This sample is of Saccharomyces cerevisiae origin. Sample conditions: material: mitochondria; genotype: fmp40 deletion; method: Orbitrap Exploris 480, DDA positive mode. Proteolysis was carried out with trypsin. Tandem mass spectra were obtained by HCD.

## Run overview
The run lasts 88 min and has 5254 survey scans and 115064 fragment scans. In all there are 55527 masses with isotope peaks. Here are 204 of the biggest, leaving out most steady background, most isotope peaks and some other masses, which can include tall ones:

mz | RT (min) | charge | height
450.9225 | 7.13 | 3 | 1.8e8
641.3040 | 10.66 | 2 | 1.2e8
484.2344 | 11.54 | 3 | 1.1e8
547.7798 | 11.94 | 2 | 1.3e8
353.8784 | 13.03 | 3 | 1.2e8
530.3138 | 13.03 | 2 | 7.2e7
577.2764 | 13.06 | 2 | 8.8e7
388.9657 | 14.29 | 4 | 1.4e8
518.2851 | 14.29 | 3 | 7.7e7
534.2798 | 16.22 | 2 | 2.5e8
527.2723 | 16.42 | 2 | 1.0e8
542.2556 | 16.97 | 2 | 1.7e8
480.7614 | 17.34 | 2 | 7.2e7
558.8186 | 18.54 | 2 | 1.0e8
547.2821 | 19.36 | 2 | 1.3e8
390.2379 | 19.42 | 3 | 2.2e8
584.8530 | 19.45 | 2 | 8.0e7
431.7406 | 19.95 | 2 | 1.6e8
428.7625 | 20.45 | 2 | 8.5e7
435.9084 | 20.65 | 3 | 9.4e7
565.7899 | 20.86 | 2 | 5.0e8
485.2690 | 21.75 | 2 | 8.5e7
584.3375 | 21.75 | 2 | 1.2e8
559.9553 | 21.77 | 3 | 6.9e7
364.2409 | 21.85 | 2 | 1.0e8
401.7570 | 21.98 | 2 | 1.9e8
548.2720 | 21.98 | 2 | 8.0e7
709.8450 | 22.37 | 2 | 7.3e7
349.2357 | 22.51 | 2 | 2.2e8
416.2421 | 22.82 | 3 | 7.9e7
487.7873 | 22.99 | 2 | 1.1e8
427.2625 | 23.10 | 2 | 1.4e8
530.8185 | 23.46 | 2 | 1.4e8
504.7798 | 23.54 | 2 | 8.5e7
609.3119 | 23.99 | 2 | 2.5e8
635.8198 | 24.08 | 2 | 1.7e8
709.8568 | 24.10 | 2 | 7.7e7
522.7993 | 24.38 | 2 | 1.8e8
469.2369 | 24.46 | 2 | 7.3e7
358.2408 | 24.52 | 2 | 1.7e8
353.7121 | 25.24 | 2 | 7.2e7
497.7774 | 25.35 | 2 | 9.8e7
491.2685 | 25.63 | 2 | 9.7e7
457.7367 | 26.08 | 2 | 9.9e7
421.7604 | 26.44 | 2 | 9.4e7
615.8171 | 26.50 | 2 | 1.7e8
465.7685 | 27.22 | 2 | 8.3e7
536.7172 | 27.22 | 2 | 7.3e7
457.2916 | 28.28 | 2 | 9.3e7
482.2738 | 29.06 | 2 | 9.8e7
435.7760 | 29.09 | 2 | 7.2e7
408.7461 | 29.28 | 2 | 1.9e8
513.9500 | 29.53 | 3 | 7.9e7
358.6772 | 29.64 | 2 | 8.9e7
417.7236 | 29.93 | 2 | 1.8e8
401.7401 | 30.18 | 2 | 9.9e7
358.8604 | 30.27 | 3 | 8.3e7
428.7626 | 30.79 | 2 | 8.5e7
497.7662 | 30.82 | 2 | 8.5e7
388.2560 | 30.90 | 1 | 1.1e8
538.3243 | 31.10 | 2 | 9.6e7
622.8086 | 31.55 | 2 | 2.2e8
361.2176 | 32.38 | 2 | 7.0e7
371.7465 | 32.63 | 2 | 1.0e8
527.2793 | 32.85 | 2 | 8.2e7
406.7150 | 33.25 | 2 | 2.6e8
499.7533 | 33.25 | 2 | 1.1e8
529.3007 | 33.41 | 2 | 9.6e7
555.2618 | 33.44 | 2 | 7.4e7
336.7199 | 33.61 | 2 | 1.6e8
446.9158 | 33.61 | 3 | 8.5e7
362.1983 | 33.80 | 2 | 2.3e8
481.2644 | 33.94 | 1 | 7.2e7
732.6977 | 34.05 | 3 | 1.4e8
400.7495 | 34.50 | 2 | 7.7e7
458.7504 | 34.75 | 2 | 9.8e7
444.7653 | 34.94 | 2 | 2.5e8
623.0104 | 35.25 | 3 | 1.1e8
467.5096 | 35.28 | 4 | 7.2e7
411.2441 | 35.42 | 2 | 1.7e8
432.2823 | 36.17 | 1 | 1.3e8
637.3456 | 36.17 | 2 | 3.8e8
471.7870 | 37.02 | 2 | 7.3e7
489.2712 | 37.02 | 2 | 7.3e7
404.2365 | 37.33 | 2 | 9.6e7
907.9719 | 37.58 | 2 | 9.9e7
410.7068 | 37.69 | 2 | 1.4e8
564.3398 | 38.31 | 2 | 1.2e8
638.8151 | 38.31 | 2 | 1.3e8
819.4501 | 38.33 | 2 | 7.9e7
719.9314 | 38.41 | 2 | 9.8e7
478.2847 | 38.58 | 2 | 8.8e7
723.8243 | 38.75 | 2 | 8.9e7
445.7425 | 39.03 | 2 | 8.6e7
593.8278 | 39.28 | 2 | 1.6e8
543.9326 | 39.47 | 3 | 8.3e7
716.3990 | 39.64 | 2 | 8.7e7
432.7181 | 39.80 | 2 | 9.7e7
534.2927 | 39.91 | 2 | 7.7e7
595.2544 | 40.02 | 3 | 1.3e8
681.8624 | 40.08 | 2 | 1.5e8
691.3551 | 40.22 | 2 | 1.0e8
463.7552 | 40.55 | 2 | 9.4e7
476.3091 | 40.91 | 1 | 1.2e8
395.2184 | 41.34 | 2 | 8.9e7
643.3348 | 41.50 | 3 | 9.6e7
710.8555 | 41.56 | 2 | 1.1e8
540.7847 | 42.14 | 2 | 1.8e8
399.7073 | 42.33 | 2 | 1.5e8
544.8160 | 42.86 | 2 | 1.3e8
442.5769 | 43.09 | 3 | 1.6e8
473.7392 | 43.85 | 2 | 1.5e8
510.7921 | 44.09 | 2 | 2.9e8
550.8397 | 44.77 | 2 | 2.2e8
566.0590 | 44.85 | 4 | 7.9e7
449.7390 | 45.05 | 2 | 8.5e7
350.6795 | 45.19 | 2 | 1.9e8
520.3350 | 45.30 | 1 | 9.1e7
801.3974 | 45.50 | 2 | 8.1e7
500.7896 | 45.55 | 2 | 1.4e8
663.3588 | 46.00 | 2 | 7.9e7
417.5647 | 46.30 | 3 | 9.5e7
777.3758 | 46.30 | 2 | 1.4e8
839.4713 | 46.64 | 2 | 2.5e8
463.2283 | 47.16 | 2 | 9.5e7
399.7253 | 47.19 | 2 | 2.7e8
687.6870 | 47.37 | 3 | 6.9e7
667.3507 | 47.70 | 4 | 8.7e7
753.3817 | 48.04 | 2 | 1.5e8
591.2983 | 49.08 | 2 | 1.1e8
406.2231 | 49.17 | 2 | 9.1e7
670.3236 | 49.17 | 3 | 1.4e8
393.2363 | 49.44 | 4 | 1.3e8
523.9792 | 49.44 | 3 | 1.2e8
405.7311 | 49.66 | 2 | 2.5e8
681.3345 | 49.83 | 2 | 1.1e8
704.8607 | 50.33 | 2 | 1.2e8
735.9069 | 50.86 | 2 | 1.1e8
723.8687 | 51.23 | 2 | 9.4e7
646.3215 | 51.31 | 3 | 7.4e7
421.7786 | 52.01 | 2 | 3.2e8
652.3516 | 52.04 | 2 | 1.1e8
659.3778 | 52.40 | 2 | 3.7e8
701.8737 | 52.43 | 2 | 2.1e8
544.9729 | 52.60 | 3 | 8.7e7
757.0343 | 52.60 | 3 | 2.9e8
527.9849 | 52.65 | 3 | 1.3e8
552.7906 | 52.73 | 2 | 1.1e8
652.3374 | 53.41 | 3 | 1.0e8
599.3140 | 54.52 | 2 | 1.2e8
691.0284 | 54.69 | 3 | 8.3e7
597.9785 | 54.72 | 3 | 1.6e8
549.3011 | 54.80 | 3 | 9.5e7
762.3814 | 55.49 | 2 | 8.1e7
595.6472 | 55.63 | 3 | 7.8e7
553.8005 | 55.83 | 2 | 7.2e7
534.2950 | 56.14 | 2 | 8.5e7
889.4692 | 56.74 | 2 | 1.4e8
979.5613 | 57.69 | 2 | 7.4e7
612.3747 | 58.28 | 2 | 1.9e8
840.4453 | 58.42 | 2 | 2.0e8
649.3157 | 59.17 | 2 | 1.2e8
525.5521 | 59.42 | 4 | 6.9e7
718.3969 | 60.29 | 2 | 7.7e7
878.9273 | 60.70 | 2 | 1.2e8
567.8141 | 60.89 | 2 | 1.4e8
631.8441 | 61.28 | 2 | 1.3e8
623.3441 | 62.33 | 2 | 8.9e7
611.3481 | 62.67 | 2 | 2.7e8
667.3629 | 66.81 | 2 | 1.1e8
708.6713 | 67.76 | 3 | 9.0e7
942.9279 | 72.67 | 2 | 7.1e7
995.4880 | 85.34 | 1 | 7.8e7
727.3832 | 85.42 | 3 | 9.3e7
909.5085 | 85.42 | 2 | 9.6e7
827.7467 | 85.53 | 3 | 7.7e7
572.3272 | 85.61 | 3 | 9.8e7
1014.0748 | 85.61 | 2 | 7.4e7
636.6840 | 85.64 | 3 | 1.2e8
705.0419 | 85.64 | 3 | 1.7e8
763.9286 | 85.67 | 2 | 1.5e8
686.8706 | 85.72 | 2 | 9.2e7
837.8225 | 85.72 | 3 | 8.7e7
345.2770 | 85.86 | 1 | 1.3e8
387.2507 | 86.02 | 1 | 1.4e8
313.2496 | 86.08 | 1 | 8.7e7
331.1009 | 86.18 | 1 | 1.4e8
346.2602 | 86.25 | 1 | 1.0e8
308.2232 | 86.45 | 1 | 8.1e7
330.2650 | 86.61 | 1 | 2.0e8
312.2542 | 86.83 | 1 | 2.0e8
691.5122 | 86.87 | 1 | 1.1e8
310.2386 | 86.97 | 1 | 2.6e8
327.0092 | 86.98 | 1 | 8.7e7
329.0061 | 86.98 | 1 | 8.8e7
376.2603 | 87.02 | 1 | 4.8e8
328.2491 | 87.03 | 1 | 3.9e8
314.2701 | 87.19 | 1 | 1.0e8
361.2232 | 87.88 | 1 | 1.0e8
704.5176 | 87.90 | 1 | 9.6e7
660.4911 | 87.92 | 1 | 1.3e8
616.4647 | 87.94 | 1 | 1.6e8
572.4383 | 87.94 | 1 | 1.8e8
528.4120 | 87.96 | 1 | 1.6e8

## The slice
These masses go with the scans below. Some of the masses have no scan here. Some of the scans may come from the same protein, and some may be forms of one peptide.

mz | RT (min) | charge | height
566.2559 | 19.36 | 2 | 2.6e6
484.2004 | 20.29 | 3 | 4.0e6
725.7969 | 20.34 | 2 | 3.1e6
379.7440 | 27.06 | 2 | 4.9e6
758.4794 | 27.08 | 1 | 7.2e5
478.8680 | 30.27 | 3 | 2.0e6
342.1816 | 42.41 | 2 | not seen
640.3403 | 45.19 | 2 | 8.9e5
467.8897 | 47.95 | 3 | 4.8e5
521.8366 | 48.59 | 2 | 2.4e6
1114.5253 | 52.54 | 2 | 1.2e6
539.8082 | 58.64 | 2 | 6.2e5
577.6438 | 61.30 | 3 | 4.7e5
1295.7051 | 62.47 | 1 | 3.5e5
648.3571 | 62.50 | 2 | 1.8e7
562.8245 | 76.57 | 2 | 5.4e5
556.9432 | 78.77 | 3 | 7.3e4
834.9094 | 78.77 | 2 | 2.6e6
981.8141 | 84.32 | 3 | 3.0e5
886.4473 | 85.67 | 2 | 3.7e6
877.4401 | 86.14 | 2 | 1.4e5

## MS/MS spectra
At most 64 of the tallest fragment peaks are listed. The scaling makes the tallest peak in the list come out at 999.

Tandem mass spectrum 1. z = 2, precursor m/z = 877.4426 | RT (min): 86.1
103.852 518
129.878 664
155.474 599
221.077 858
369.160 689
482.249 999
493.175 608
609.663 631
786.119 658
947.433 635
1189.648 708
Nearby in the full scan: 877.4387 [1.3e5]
Fragment assignments: 221.077 -> y2 | 369.160 -> b3 | 482.249 -> b4
Proposed sequence: (pyro)-QWAIINGIIDPSELSD [uncertain]
From: D-arabinono-1,4-lactone oxidase (ALO1, P54783), if the peptide is right

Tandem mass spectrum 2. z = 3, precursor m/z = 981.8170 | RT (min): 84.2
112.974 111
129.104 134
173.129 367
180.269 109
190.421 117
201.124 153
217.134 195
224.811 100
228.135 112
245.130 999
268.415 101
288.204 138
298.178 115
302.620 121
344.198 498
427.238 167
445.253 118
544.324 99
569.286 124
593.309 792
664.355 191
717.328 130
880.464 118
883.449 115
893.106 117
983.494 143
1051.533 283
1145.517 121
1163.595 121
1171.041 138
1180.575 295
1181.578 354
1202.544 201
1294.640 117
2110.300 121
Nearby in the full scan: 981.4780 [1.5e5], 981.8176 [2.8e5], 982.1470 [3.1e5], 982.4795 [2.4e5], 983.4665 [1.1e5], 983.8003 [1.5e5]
Fragment assignments: no ion series assigned
Proposed sequence: no confident match

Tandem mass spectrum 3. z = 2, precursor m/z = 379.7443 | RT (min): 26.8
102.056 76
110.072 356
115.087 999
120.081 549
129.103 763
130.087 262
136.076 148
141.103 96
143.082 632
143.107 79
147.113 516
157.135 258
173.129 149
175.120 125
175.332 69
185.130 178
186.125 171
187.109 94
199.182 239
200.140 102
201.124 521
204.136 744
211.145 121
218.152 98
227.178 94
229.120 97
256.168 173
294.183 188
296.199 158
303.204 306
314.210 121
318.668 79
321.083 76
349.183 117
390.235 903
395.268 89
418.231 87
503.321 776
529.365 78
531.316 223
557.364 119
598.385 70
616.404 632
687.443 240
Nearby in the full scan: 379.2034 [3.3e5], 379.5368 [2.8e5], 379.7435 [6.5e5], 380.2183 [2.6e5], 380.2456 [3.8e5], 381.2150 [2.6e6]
Fragment assignments: 115.087 -> a2 | 129.103 -> y1-18 | 130.087 -> y1-17 | 143.082 -> b2 | 147.113 -> y1 | 157.135 -> AL-28 internal | 173.129 -> LS-28 internal | 185.130 -> AL internal | 186.125 -> y2-18 | 187.109 -> y2-17 | 199.182 -> LL-28 internal | 201.124 -> LS internal | 204.136 -> y2 | 227.178 -> LL internal | 256.168 -> b3 | 296.199 -> LLS-18 internal | 303.204 -> y3 | 314.210 -> LLS internal | 390.235 -> y4 | 503.321 -> y5 | 616.404 -> y6 | 687.443 -> y7
Proposed sequence: AALLSVGK [secure]
From: D-arabinono-1,4-lactone oxidase (ALO1, P54783)

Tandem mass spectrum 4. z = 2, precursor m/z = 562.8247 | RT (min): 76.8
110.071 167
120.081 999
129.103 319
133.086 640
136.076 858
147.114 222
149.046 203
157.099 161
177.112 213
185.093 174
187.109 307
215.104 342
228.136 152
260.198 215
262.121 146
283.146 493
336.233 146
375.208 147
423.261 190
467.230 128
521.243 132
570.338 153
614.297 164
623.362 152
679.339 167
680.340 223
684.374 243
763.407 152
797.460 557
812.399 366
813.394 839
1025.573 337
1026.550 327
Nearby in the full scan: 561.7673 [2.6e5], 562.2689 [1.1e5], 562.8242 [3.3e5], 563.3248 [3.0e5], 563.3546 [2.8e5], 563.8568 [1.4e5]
Fragment assignments: 120.081 -> F immonium | 129.103 -> y1-18 | 136.076 -> Y immonium | 147.114 -> y1 | 187.109 -> a2 | 215.104 -> b2 | 228.136 -> LN internal | 260.198 -> y2 | 262.121 -> NF internal | 375.208 -> LNF internal | 423.261 -> y3 | 570.338 -> y4 | 684.374 -> y5 | 797.460 -> y6 | 1025.573 -> y8
Proposed sequence: VDILNFYLK [secure]
From: Triacylglycerol lipase 2 (TGL2, P54857)

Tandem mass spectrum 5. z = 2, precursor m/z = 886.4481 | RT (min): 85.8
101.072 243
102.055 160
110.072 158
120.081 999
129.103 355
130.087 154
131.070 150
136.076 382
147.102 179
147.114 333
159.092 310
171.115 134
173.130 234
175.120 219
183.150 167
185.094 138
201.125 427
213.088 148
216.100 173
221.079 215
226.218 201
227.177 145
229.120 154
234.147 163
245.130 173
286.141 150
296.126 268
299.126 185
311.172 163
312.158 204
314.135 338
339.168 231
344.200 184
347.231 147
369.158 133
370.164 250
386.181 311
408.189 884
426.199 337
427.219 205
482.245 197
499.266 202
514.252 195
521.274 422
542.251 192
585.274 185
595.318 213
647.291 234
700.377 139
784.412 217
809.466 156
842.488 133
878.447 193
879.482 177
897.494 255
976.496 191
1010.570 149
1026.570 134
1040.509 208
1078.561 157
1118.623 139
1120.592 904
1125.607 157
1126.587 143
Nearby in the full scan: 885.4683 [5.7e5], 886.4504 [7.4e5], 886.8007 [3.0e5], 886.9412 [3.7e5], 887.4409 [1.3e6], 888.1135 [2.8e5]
Fragment assignments: 101.072 -> a1 | 102.055 -> E immonium | 159.092 -> W immonium | 221.079 -> y2 | 369.158 -> b3-17 | 386.181 -> b3 | 482.245 -> b4-17 | 499.266 -> b4 | 595.318 -> b5-17 | 647.291 -> y6 | 784.412 -> b7 | 879.482 -> b8-18 | 897.494 -> b8 | 1010.570 -> b9 | 1125.607 -> b10
Proposed sequence: QWAIIN(deam)GIIDPSELSD [uncertain]
From: D-arabinono-1,4-lactone oxidase (ALO1, P54783), if the peptide is right

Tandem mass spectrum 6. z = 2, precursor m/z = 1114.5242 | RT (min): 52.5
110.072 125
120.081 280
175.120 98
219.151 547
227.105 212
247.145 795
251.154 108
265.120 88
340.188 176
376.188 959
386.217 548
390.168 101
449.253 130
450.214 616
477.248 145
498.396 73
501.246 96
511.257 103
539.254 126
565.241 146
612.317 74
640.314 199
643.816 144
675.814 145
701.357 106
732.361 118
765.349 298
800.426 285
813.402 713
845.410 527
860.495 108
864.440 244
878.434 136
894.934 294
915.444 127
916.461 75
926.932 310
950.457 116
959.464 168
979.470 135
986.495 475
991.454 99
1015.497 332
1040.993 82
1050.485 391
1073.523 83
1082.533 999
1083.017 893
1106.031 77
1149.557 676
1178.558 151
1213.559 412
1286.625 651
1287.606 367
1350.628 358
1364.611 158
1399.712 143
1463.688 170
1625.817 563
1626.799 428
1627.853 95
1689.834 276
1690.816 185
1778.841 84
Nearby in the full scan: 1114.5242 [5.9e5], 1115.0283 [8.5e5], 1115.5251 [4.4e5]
Fragment assignments: 110.072 -> H immonium | 120.081 -> F immonium | 175.120 -> y1 | 219.151 -> a2 | 227.105 -> PE internal | 247.145 -> b2 | 251.154 -> LH internal | 340.188 -> PEL internal | 376.188 -> b3 | 386.217 -> y4-64 | 390.168 -> EYP internal | 450.214 -> y4 | 477.248 -> PELH internal | 501.246 -> y5-64 | 511.257 -> a4 | 539.254 -> b4 | 565.241 -> y5 | 640.314 -> PELHY internal | 643.816 -> y12-64^2 | 675.814 -> y12^2 | 701.357 -> y7-64 | 732.361 -> y13^2 | 765.349 -> b6 | 800.426 -> y8-64 | 813.402 -> y15-64^2 | 845.410 -> y15^2 | 864.440 -> y8 | 878.434 -> b7 | 894.934 -> y16-64^2 | 926.932 -> y16^2 | 959.464 -> y17-64^2 | 979.470 -> y9 | 986.495 -> y10-64 | 991.454 -> y17^2 | 1015.497 -> b8 | 1040.993 -> y18^2 | 1050.485 -> y10 | 1082.533 -> precursor-64^2 | 1106.031 -> precursor-17^2 | 1149.557 -> y11-64 | 1178.558 -> b9 | 1213.559 -> y11 | 1286.625 -> y12-64 | 1350.628 -> y12 | 1364.611 -> b11 | 1399.712 -> y13-64 | 1463.688 -> b12 | 1778.841 -> b15
Proposed sequence: FVEYPELHYADVTVDAGM(ox)R [secure]
From: D-arabinono-1,4-lactone oxidase (ALO1, P54783)

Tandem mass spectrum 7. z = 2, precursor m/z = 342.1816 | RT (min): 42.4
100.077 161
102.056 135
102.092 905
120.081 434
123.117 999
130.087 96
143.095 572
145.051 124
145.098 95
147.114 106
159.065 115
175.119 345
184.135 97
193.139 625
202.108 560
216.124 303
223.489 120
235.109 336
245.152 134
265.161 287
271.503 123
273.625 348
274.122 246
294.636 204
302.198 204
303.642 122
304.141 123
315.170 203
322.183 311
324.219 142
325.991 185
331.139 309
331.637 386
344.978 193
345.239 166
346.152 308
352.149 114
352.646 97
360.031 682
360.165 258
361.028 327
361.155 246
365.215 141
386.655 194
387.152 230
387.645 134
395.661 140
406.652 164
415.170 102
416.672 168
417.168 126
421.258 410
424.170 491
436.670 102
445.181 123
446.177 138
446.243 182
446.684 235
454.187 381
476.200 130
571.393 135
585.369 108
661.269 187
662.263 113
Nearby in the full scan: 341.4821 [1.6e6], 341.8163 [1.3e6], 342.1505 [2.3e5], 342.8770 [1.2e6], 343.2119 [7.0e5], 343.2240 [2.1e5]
Fragment assignments: no ion series assigned
Proposed sequence: no peptide assigned

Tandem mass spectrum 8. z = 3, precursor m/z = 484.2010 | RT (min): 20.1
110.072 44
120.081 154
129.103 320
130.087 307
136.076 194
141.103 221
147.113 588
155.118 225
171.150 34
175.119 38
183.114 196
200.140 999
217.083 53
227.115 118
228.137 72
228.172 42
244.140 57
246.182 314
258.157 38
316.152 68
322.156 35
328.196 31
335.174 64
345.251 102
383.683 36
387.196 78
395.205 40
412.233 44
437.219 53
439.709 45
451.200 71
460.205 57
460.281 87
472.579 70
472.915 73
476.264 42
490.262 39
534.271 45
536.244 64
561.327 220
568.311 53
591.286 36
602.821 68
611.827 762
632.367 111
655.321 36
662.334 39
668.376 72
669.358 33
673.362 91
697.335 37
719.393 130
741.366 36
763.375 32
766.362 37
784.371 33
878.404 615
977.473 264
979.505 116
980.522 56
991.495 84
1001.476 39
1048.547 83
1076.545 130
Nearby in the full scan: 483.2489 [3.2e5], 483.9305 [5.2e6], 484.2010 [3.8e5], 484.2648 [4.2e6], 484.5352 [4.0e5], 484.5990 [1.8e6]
Fragment assignments: no ion series assigned
Proposed sequence: not identified

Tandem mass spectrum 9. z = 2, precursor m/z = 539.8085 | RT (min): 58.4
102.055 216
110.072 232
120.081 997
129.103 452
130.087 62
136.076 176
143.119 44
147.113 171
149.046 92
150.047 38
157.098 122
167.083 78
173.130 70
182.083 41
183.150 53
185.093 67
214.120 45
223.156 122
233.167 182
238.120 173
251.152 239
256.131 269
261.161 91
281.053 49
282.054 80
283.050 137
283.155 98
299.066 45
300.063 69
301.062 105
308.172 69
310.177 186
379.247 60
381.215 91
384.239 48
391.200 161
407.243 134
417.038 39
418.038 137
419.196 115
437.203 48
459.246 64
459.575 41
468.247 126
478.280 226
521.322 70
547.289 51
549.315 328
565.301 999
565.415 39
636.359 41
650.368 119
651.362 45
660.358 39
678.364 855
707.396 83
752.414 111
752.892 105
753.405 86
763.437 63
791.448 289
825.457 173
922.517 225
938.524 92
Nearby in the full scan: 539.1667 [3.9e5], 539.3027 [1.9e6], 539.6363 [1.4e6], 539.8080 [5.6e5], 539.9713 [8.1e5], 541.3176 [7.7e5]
Fragment assignments: no ion series assigned
Proposed sequence: not identified
Seems to contain ions of: HLGVAAEIFIPSAYK/3 at m/z 539.30, with 147.113 -> y1 | 251.152 -> b2 | 308.172 -> b3 | 310.177 -> y2 | 381.215 -> y3 | 407.243 -> b4 | 468.247 -> y4 | 478.280 -> b5 | 549.315 -> b6 | 565.301 -> y5

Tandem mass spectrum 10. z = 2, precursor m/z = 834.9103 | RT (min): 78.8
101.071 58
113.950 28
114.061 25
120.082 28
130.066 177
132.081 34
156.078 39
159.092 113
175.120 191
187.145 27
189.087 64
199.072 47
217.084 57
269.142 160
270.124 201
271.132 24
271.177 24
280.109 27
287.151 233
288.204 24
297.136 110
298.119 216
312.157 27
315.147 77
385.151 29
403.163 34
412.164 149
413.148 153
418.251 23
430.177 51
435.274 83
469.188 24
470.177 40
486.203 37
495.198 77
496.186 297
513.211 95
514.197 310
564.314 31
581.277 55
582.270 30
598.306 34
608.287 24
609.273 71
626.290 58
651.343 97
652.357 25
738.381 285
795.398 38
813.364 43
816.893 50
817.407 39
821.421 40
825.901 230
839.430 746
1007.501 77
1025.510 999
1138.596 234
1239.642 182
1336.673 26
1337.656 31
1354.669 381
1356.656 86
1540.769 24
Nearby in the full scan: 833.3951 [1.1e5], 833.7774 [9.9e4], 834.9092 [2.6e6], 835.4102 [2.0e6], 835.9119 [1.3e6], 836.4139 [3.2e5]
Fragment assignments: 101.071 -> a1 | 120.082 -> F immonium | 159.092 -> W immonium | 175.120 -> y1 | 189.087 -> TS internal | 199.072 -> DT-18 internal | 217.084 -> DT internal | 271.177 -> y2-17 | 287.151 -> a2 | 288.204 -> y2 | 297.136 -> b2-18 | 298.119 -> b2-17 | 315.147 -> b2 | 385.151 -> WDT-18 internal | 403.163 -> WDT internal | 412.164 -> b3-18 | 413.148 -> b3-17 | 418.251 -> y3-17 | 430.177 -> b3 | 435.274 -> y3 | 513.211 -> b4-18 | 514.197 -> b4-17 | 564.314 -> y4 | 626.290 -> b5-18 | 651.343 -> y5 | 738.381 -> y6 | 813.364 -> b6-17 | 821.421 -> y7-18 | 825.901 -> precursor-18^2 | 839.430 -> y7 | 1007.501 -> y8-18 | 1025.510 -> y8 | 1138.596 -> y9 | 1239.642 -> y10 | 1354.669 -> y11
Proposed sequence: QWDTLWTSSEFIR [secure]
From: D-arabinono-1,4-lactone oxidase (ALO1, P54783)

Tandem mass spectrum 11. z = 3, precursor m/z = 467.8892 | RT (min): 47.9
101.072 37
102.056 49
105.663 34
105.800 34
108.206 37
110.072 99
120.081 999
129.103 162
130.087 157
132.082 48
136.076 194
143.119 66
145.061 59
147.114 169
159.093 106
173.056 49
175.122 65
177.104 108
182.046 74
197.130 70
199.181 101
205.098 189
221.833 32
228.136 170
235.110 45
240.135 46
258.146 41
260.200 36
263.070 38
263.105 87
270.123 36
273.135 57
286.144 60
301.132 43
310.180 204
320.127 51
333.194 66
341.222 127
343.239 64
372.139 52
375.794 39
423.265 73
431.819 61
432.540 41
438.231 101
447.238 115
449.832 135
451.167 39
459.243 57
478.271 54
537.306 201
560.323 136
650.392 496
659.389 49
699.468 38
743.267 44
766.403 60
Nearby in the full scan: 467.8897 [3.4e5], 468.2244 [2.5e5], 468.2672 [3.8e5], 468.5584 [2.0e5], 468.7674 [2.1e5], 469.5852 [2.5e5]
Fragment assignments: 110.072 -> H immonium | 129.103 -> y1-18 | 130.087 -> y1-17 | 147.114 -> y1 | 159.093 -> W immonium | 263.070 -> b2 | 333.194 -> y2 | 372.139 -> b6^2 | 447.238 -> y3 | 560.323 -> y4 | 659.389 -> y5 | 743.267 -> b6
Proposed sequence: DM(ox)DHLDVINWK [secure]
From: Triacylglycerol lipase 2 (TGL2, P54857)
Likely co-fragmented peptide: DGIINLYK/2 at m/z 468.27, with 173.056 -> b2 | 286.144 -> b3 | 310.180 -> y2 | 423.265 -> y3 | 537.306 -> y4 | 650.392 -> y5

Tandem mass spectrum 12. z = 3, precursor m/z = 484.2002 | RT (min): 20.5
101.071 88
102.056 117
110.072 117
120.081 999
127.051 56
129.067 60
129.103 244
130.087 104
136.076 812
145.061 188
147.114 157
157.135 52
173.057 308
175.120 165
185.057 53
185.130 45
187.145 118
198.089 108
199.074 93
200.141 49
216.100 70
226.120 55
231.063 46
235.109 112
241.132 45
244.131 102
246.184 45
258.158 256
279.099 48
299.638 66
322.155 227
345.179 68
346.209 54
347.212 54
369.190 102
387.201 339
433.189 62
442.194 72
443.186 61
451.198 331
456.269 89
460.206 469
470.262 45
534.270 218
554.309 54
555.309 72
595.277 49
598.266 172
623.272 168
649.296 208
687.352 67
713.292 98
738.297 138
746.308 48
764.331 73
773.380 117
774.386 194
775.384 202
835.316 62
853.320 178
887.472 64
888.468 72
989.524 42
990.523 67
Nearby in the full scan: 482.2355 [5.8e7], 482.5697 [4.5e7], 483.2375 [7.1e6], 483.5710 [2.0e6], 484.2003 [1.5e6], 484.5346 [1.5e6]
Fragment assignments: 102.056 -> E immonium | 120.081 -> F immonium | 136.076 -> Y immonium | 175.120 -> y1 | 226.120 -> b2-18 | 231.063 -> DD internal | 244.131 -> b2 | 258.158 -> y2-64 | 279.099 -> DY internal | 299.638 -> y4^2 | 322.155 -> y2 | 345.179 -> b3 | 387.201 -> y3-64 | 433.189 -> y3-18 | 442.194 -> b4-18 | 443.186 -> b4-17 | 451.198 -> y3 | 460.206 -> b4 | 534.270 -> y4-64 | 595.277 -> a5 | 598.266 -> y4 | 623.272 -> b5 | 649.296 -> y5-64 | 713.292 -> y5 | 738.297 -> b6 | 835.316 -> b7-18 | 853.320 -> b7
Proposed sequence: KDTDYDDFEM(ox)R [secure]
From: D-arabinono-1,4-lactone oxidase (ALO1, P54783)

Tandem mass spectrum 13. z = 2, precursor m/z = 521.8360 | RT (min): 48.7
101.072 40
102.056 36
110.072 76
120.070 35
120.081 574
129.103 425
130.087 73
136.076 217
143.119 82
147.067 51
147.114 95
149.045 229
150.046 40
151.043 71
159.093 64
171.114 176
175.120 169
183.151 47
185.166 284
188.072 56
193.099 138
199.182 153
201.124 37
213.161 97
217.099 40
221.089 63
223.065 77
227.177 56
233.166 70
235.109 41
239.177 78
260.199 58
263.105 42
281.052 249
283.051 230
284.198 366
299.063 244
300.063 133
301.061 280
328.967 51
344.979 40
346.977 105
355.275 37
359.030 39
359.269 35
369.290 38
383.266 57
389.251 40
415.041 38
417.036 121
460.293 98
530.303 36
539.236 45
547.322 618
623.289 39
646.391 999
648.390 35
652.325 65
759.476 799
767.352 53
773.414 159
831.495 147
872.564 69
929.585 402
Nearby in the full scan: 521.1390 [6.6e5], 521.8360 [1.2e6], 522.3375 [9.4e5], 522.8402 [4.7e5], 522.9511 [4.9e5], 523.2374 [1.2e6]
Fragment assignments: 143.119 -> a2 | 171.114 -> b2 | 175.120 -> y1 | 185.166 -> IV-28 internal | 199.182 -> II-28 internal | 213.161 -> IV internal | 227.177 -> II internal | 284.198 -> b3 | 383.266 -> GIIV internal | 389.251 -> y3 | 460.293 -> y4 | 547.322 -> y5 | 646.391 -> y6 | 759.476 -> y7 | 872.564 -> y8 | 929.585 -> y9
Proposed sequence: IGIIVSATIR [secure]
From: D-arabinono-1,4-lactone oxidase (ALO1, P54783)

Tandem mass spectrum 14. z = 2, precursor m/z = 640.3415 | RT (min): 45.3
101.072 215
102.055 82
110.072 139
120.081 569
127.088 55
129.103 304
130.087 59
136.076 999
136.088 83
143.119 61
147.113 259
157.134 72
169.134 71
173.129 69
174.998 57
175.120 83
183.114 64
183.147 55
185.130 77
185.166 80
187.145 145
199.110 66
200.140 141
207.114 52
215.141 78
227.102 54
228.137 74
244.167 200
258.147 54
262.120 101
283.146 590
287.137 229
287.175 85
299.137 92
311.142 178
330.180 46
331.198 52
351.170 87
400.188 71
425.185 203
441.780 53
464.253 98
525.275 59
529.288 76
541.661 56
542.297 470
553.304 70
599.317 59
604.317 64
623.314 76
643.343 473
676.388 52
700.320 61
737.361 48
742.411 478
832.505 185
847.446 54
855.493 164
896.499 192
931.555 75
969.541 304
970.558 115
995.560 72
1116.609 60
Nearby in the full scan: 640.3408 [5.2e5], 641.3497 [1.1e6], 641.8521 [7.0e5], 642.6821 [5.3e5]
Fragment assignments: 120.081 -> F immonium | 129.103 -> y1-18 | 130.087 -> y1-17 | 136.076 -> Y immonium | 147.113 -> y1 | 199.110 -> TP internal | 200.140 -> NL-28 internal | 228.137 -> NL internal | 244.167 -> y2 | 262.120 -> FN internal | 283.146 -> a2 | 299.137 -> PNS internal | 311.142 -> b2 | 331.198 -> y3 | 425.185 -> b3 | 525.275 -> y5-17 | 542.297 -> y5 | 643.343 -> y6 | 742.411 -> y7 | 855.493 -> y8 | 969.541 -> y9 | 1116.609 -> y10
Proposed sequence: YFNLVTPNSPK [secure]
From: Triacylglycerol lipase 2 (TGL2, P54857)

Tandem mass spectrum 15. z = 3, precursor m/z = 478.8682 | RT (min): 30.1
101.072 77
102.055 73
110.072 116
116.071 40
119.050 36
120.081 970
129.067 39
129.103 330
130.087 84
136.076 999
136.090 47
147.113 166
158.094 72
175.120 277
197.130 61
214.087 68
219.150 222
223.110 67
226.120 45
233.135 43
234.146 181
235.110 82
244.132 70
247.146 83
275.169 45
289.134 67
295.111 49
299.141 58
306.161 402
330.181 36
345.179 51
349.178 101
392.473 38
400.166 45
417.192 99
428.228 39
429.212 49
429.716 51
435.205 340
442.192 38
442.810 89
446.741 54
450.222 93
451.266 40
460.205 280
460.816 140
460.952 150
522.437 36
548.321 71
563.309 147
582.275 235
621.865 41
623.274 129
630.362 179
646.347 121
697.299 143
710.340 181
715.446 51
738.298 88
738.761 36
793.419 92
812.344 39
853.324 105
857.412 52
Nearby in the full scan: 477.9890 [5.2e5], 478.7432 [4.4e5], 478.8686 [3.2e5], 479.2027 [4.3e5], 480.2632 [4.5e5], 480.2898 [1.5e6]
Compared with scan 12, the neutral mass is about 16.00 Da lighter. The peaks in common include that scan's b2, b3, b4, b5, b6, b7 and y1. Moved by the same mass: that scan's y2 to 306.161, y3 to 435.205, y4 to 582.275, y5 to 697.299.
Fragment assignments: 102.055 -> E immonium | 120.081 -> F immonium | 136.076 -> Y immonium | 158.094 -> y1-17 | 175.120 -> y1 | 226.120 -> b2-18 | 244.132 -> b2 | 289.134 -> y2-17 | 306.161 -> y2 | 345.179 -> b3 | 417.192 -> y3-18 | 435.205 -> y3 | 442.192 -> b4-18 | 460.205 -> b4 | 582.275 -> y4 | 623.274 -> b5 | 697.299 -> y5 | 738.298 -> b6 | 853.324 -> b7
Proposed sequence: KDTDYDDFEMR [secure]
From: D-arabinono-1,4-lactone oxidase (ALO1, P54783)
Likely co-fragmented peptide: VFM(ox)LTDSK/2 at m/z 478.74, with 147.113 -> y1 | 234.146 -> y2 | 247.146 -> b2 | 450.222 -> y4 | 563.309 -> y5 | 710.340 -> y6 | 857.412 -> y7

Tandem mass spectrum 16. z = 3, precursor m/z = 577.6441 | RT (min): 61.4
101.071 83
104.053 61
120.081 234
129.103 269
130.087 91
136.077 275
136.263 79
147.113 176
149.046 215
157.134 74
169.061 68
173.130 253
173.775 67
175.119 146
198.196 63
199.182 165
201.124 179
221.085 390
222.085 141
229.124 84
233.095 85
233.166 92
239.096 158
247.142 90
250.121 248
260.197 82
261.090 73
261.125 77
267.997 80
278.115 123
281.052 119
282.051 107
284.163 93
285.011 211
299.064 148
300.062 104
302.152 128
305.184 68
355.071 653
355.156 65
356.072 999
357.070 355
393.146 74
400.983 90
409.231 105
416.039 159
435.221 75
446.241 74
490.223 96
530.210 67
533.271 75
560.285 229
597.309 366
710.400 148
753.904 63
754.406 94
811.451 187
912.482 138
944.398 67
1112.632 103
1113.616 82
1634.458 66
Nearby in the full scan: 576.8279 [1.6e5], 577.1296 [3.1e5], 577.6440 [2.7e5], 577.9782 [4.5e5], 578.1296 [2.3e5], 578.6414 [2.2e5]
Fragment assignments: 136.077 -> Y immonium | 175.119 -> y1 | 250.121 -> a2 | 261.090 -> b2-17 | 278.115 -> b2 | 393.146 -> b3 | 409.231 -> y3 | 597.309 -> y5 | 710.400 -> y6 | 811.451 -> y7 | 912.482 -> y8
Proposed sequence: NYDILSLTTISTPHR [secure]
From: Triacylglycerol lipase 2 (TGL2, P54857)

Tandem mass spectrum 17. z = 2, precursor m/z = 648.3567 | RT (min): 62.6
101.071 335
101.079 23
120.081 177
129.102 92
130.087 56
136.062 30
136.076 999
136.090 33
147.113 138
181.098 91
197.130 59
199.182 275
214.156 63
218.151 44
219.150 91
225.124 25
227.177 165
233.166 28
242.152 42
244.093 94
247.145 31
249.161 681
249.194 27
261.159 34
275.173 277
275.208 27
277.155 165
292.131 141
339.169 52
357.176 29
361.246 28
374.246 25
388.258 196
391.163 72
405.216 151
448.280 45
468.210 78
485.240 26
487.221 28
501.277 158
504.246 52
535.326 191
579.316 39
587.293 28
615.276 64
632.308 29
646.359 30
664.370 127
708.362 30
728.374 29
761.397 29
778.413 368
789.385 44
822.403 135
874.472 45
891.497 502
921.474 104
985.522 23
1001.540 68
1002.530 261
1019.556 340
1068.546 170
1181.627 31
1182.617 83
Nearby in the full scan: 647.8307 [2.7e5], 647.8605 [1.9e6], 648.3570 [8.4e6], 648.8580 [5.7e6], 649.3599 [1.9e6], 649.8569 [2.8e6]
Fragment assignments: 101.071 -> Q immonium | 120.081 -> F immonium | 129.102 -> y1-18 | 130.087 -> y1-17 | 136.076 -> Y immonium | 147.113 -> y1 | 214.156 -> QL-28 internal | 218.151 -> y2 | 233.166 -> FL-28 internal | 242.152 -> QL internal | 244.093 -> NE internal | 249.161 -> a2 | 261.159 -> FL internal | 275.173 -> y3 | 277.155 -> b2 | 292.131 -> YQ internal | 339.169 -> LNE-18 internal | 357.176 -> LNE internal | 388.258 -> y4 | 391.163 -> NEF internal | 405.216 -> b3 | 485.240 -> QLNE internal | 501.277 -> b4-17 | 504.246 -> LNEF internal | 535.326 -> y5 | 646.359 -> y6-18 | 664.370 -> y6 | 778.413 -> y7 | 874.472 -> y8-17 | 891.497 -> y8 | 1001.540 -> y9-18 | 1002.530 -> y9-17 | 1019.556 -> y9 | 1182.617 -> y10
Proposed sequence: LYQLNEFLGAK [secure]
From: D-arabinono-1,4-lactone oxidase (ALO1, P54783)

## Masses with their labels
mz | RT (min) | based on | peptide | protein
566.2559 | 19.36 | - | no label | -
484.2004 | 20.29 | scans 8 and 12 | KDTDYDDFEM(ox)R | ALO1
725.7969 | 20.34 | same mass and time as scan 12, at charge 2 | KDTDYDDFEM(ox)R | ALO1
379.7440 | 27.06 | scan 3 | AALLSVGK | ALO1
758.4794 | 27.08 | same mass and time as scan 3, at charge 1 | AALLSVGK | ALO1
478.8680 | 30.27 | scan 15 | KDTDYDDFEMR | ALO1
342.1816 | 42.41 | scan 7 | no label | -
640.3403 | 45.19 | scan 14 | YFNLVTPNSPK | TGL2
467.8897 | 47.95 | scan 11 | DM(ox)DHLDVINWK | TGL2
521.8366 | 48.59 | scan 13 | IGIIVSATIR | ALO1
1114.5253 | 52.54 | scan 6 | FVEYPELHYADVTVDAGM(ox)R | ALO1
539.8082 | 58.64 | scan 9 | no label | -
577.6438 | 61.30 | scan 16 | NYDILSLTTISTPHR | TGL2
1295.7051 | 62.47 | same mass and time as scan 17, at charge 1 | LYQLNEFLGAK | ALO1
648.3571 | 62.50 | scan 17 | LYQLNEFLGAK | ALO1
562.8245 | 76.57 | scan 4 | VDILNFYLK | TGL2
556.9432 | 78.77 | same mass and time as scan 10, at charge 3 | QWDTLWTSSEFIR | ALO1
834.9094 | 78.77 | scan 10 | QWDTLWTSSEFIR | ALO1
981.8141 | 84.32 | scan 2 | no label | -
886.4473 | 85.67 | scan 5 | QWAIIN(deam)GIIDPSELSD (uncertain) | ALO1, if the peptide is right
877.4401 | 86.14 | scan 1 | (pyro)-QWAIINGIIDPSELSD (uncertain) | ALO1, if the peptide is right

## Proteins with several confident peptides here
- Scans 3, 6, 10, 12, 13, 15 and 17: 6 peptides of D-arabinono-1,4-lactone oxidase (ALO1, P54783). These scans cover residues 80-109, 172-189, 211-223 and 466-476 of its 526 residues. Scans 1 and 5 may belong here too.
- Scans 4, 11, 14 and 16: 4 peptides of Triacylglycerol lipase 2 (TGL2, P54857). These scans cover residues 161-175, 214-224, 278-288 and 308-316 of its 326 residues.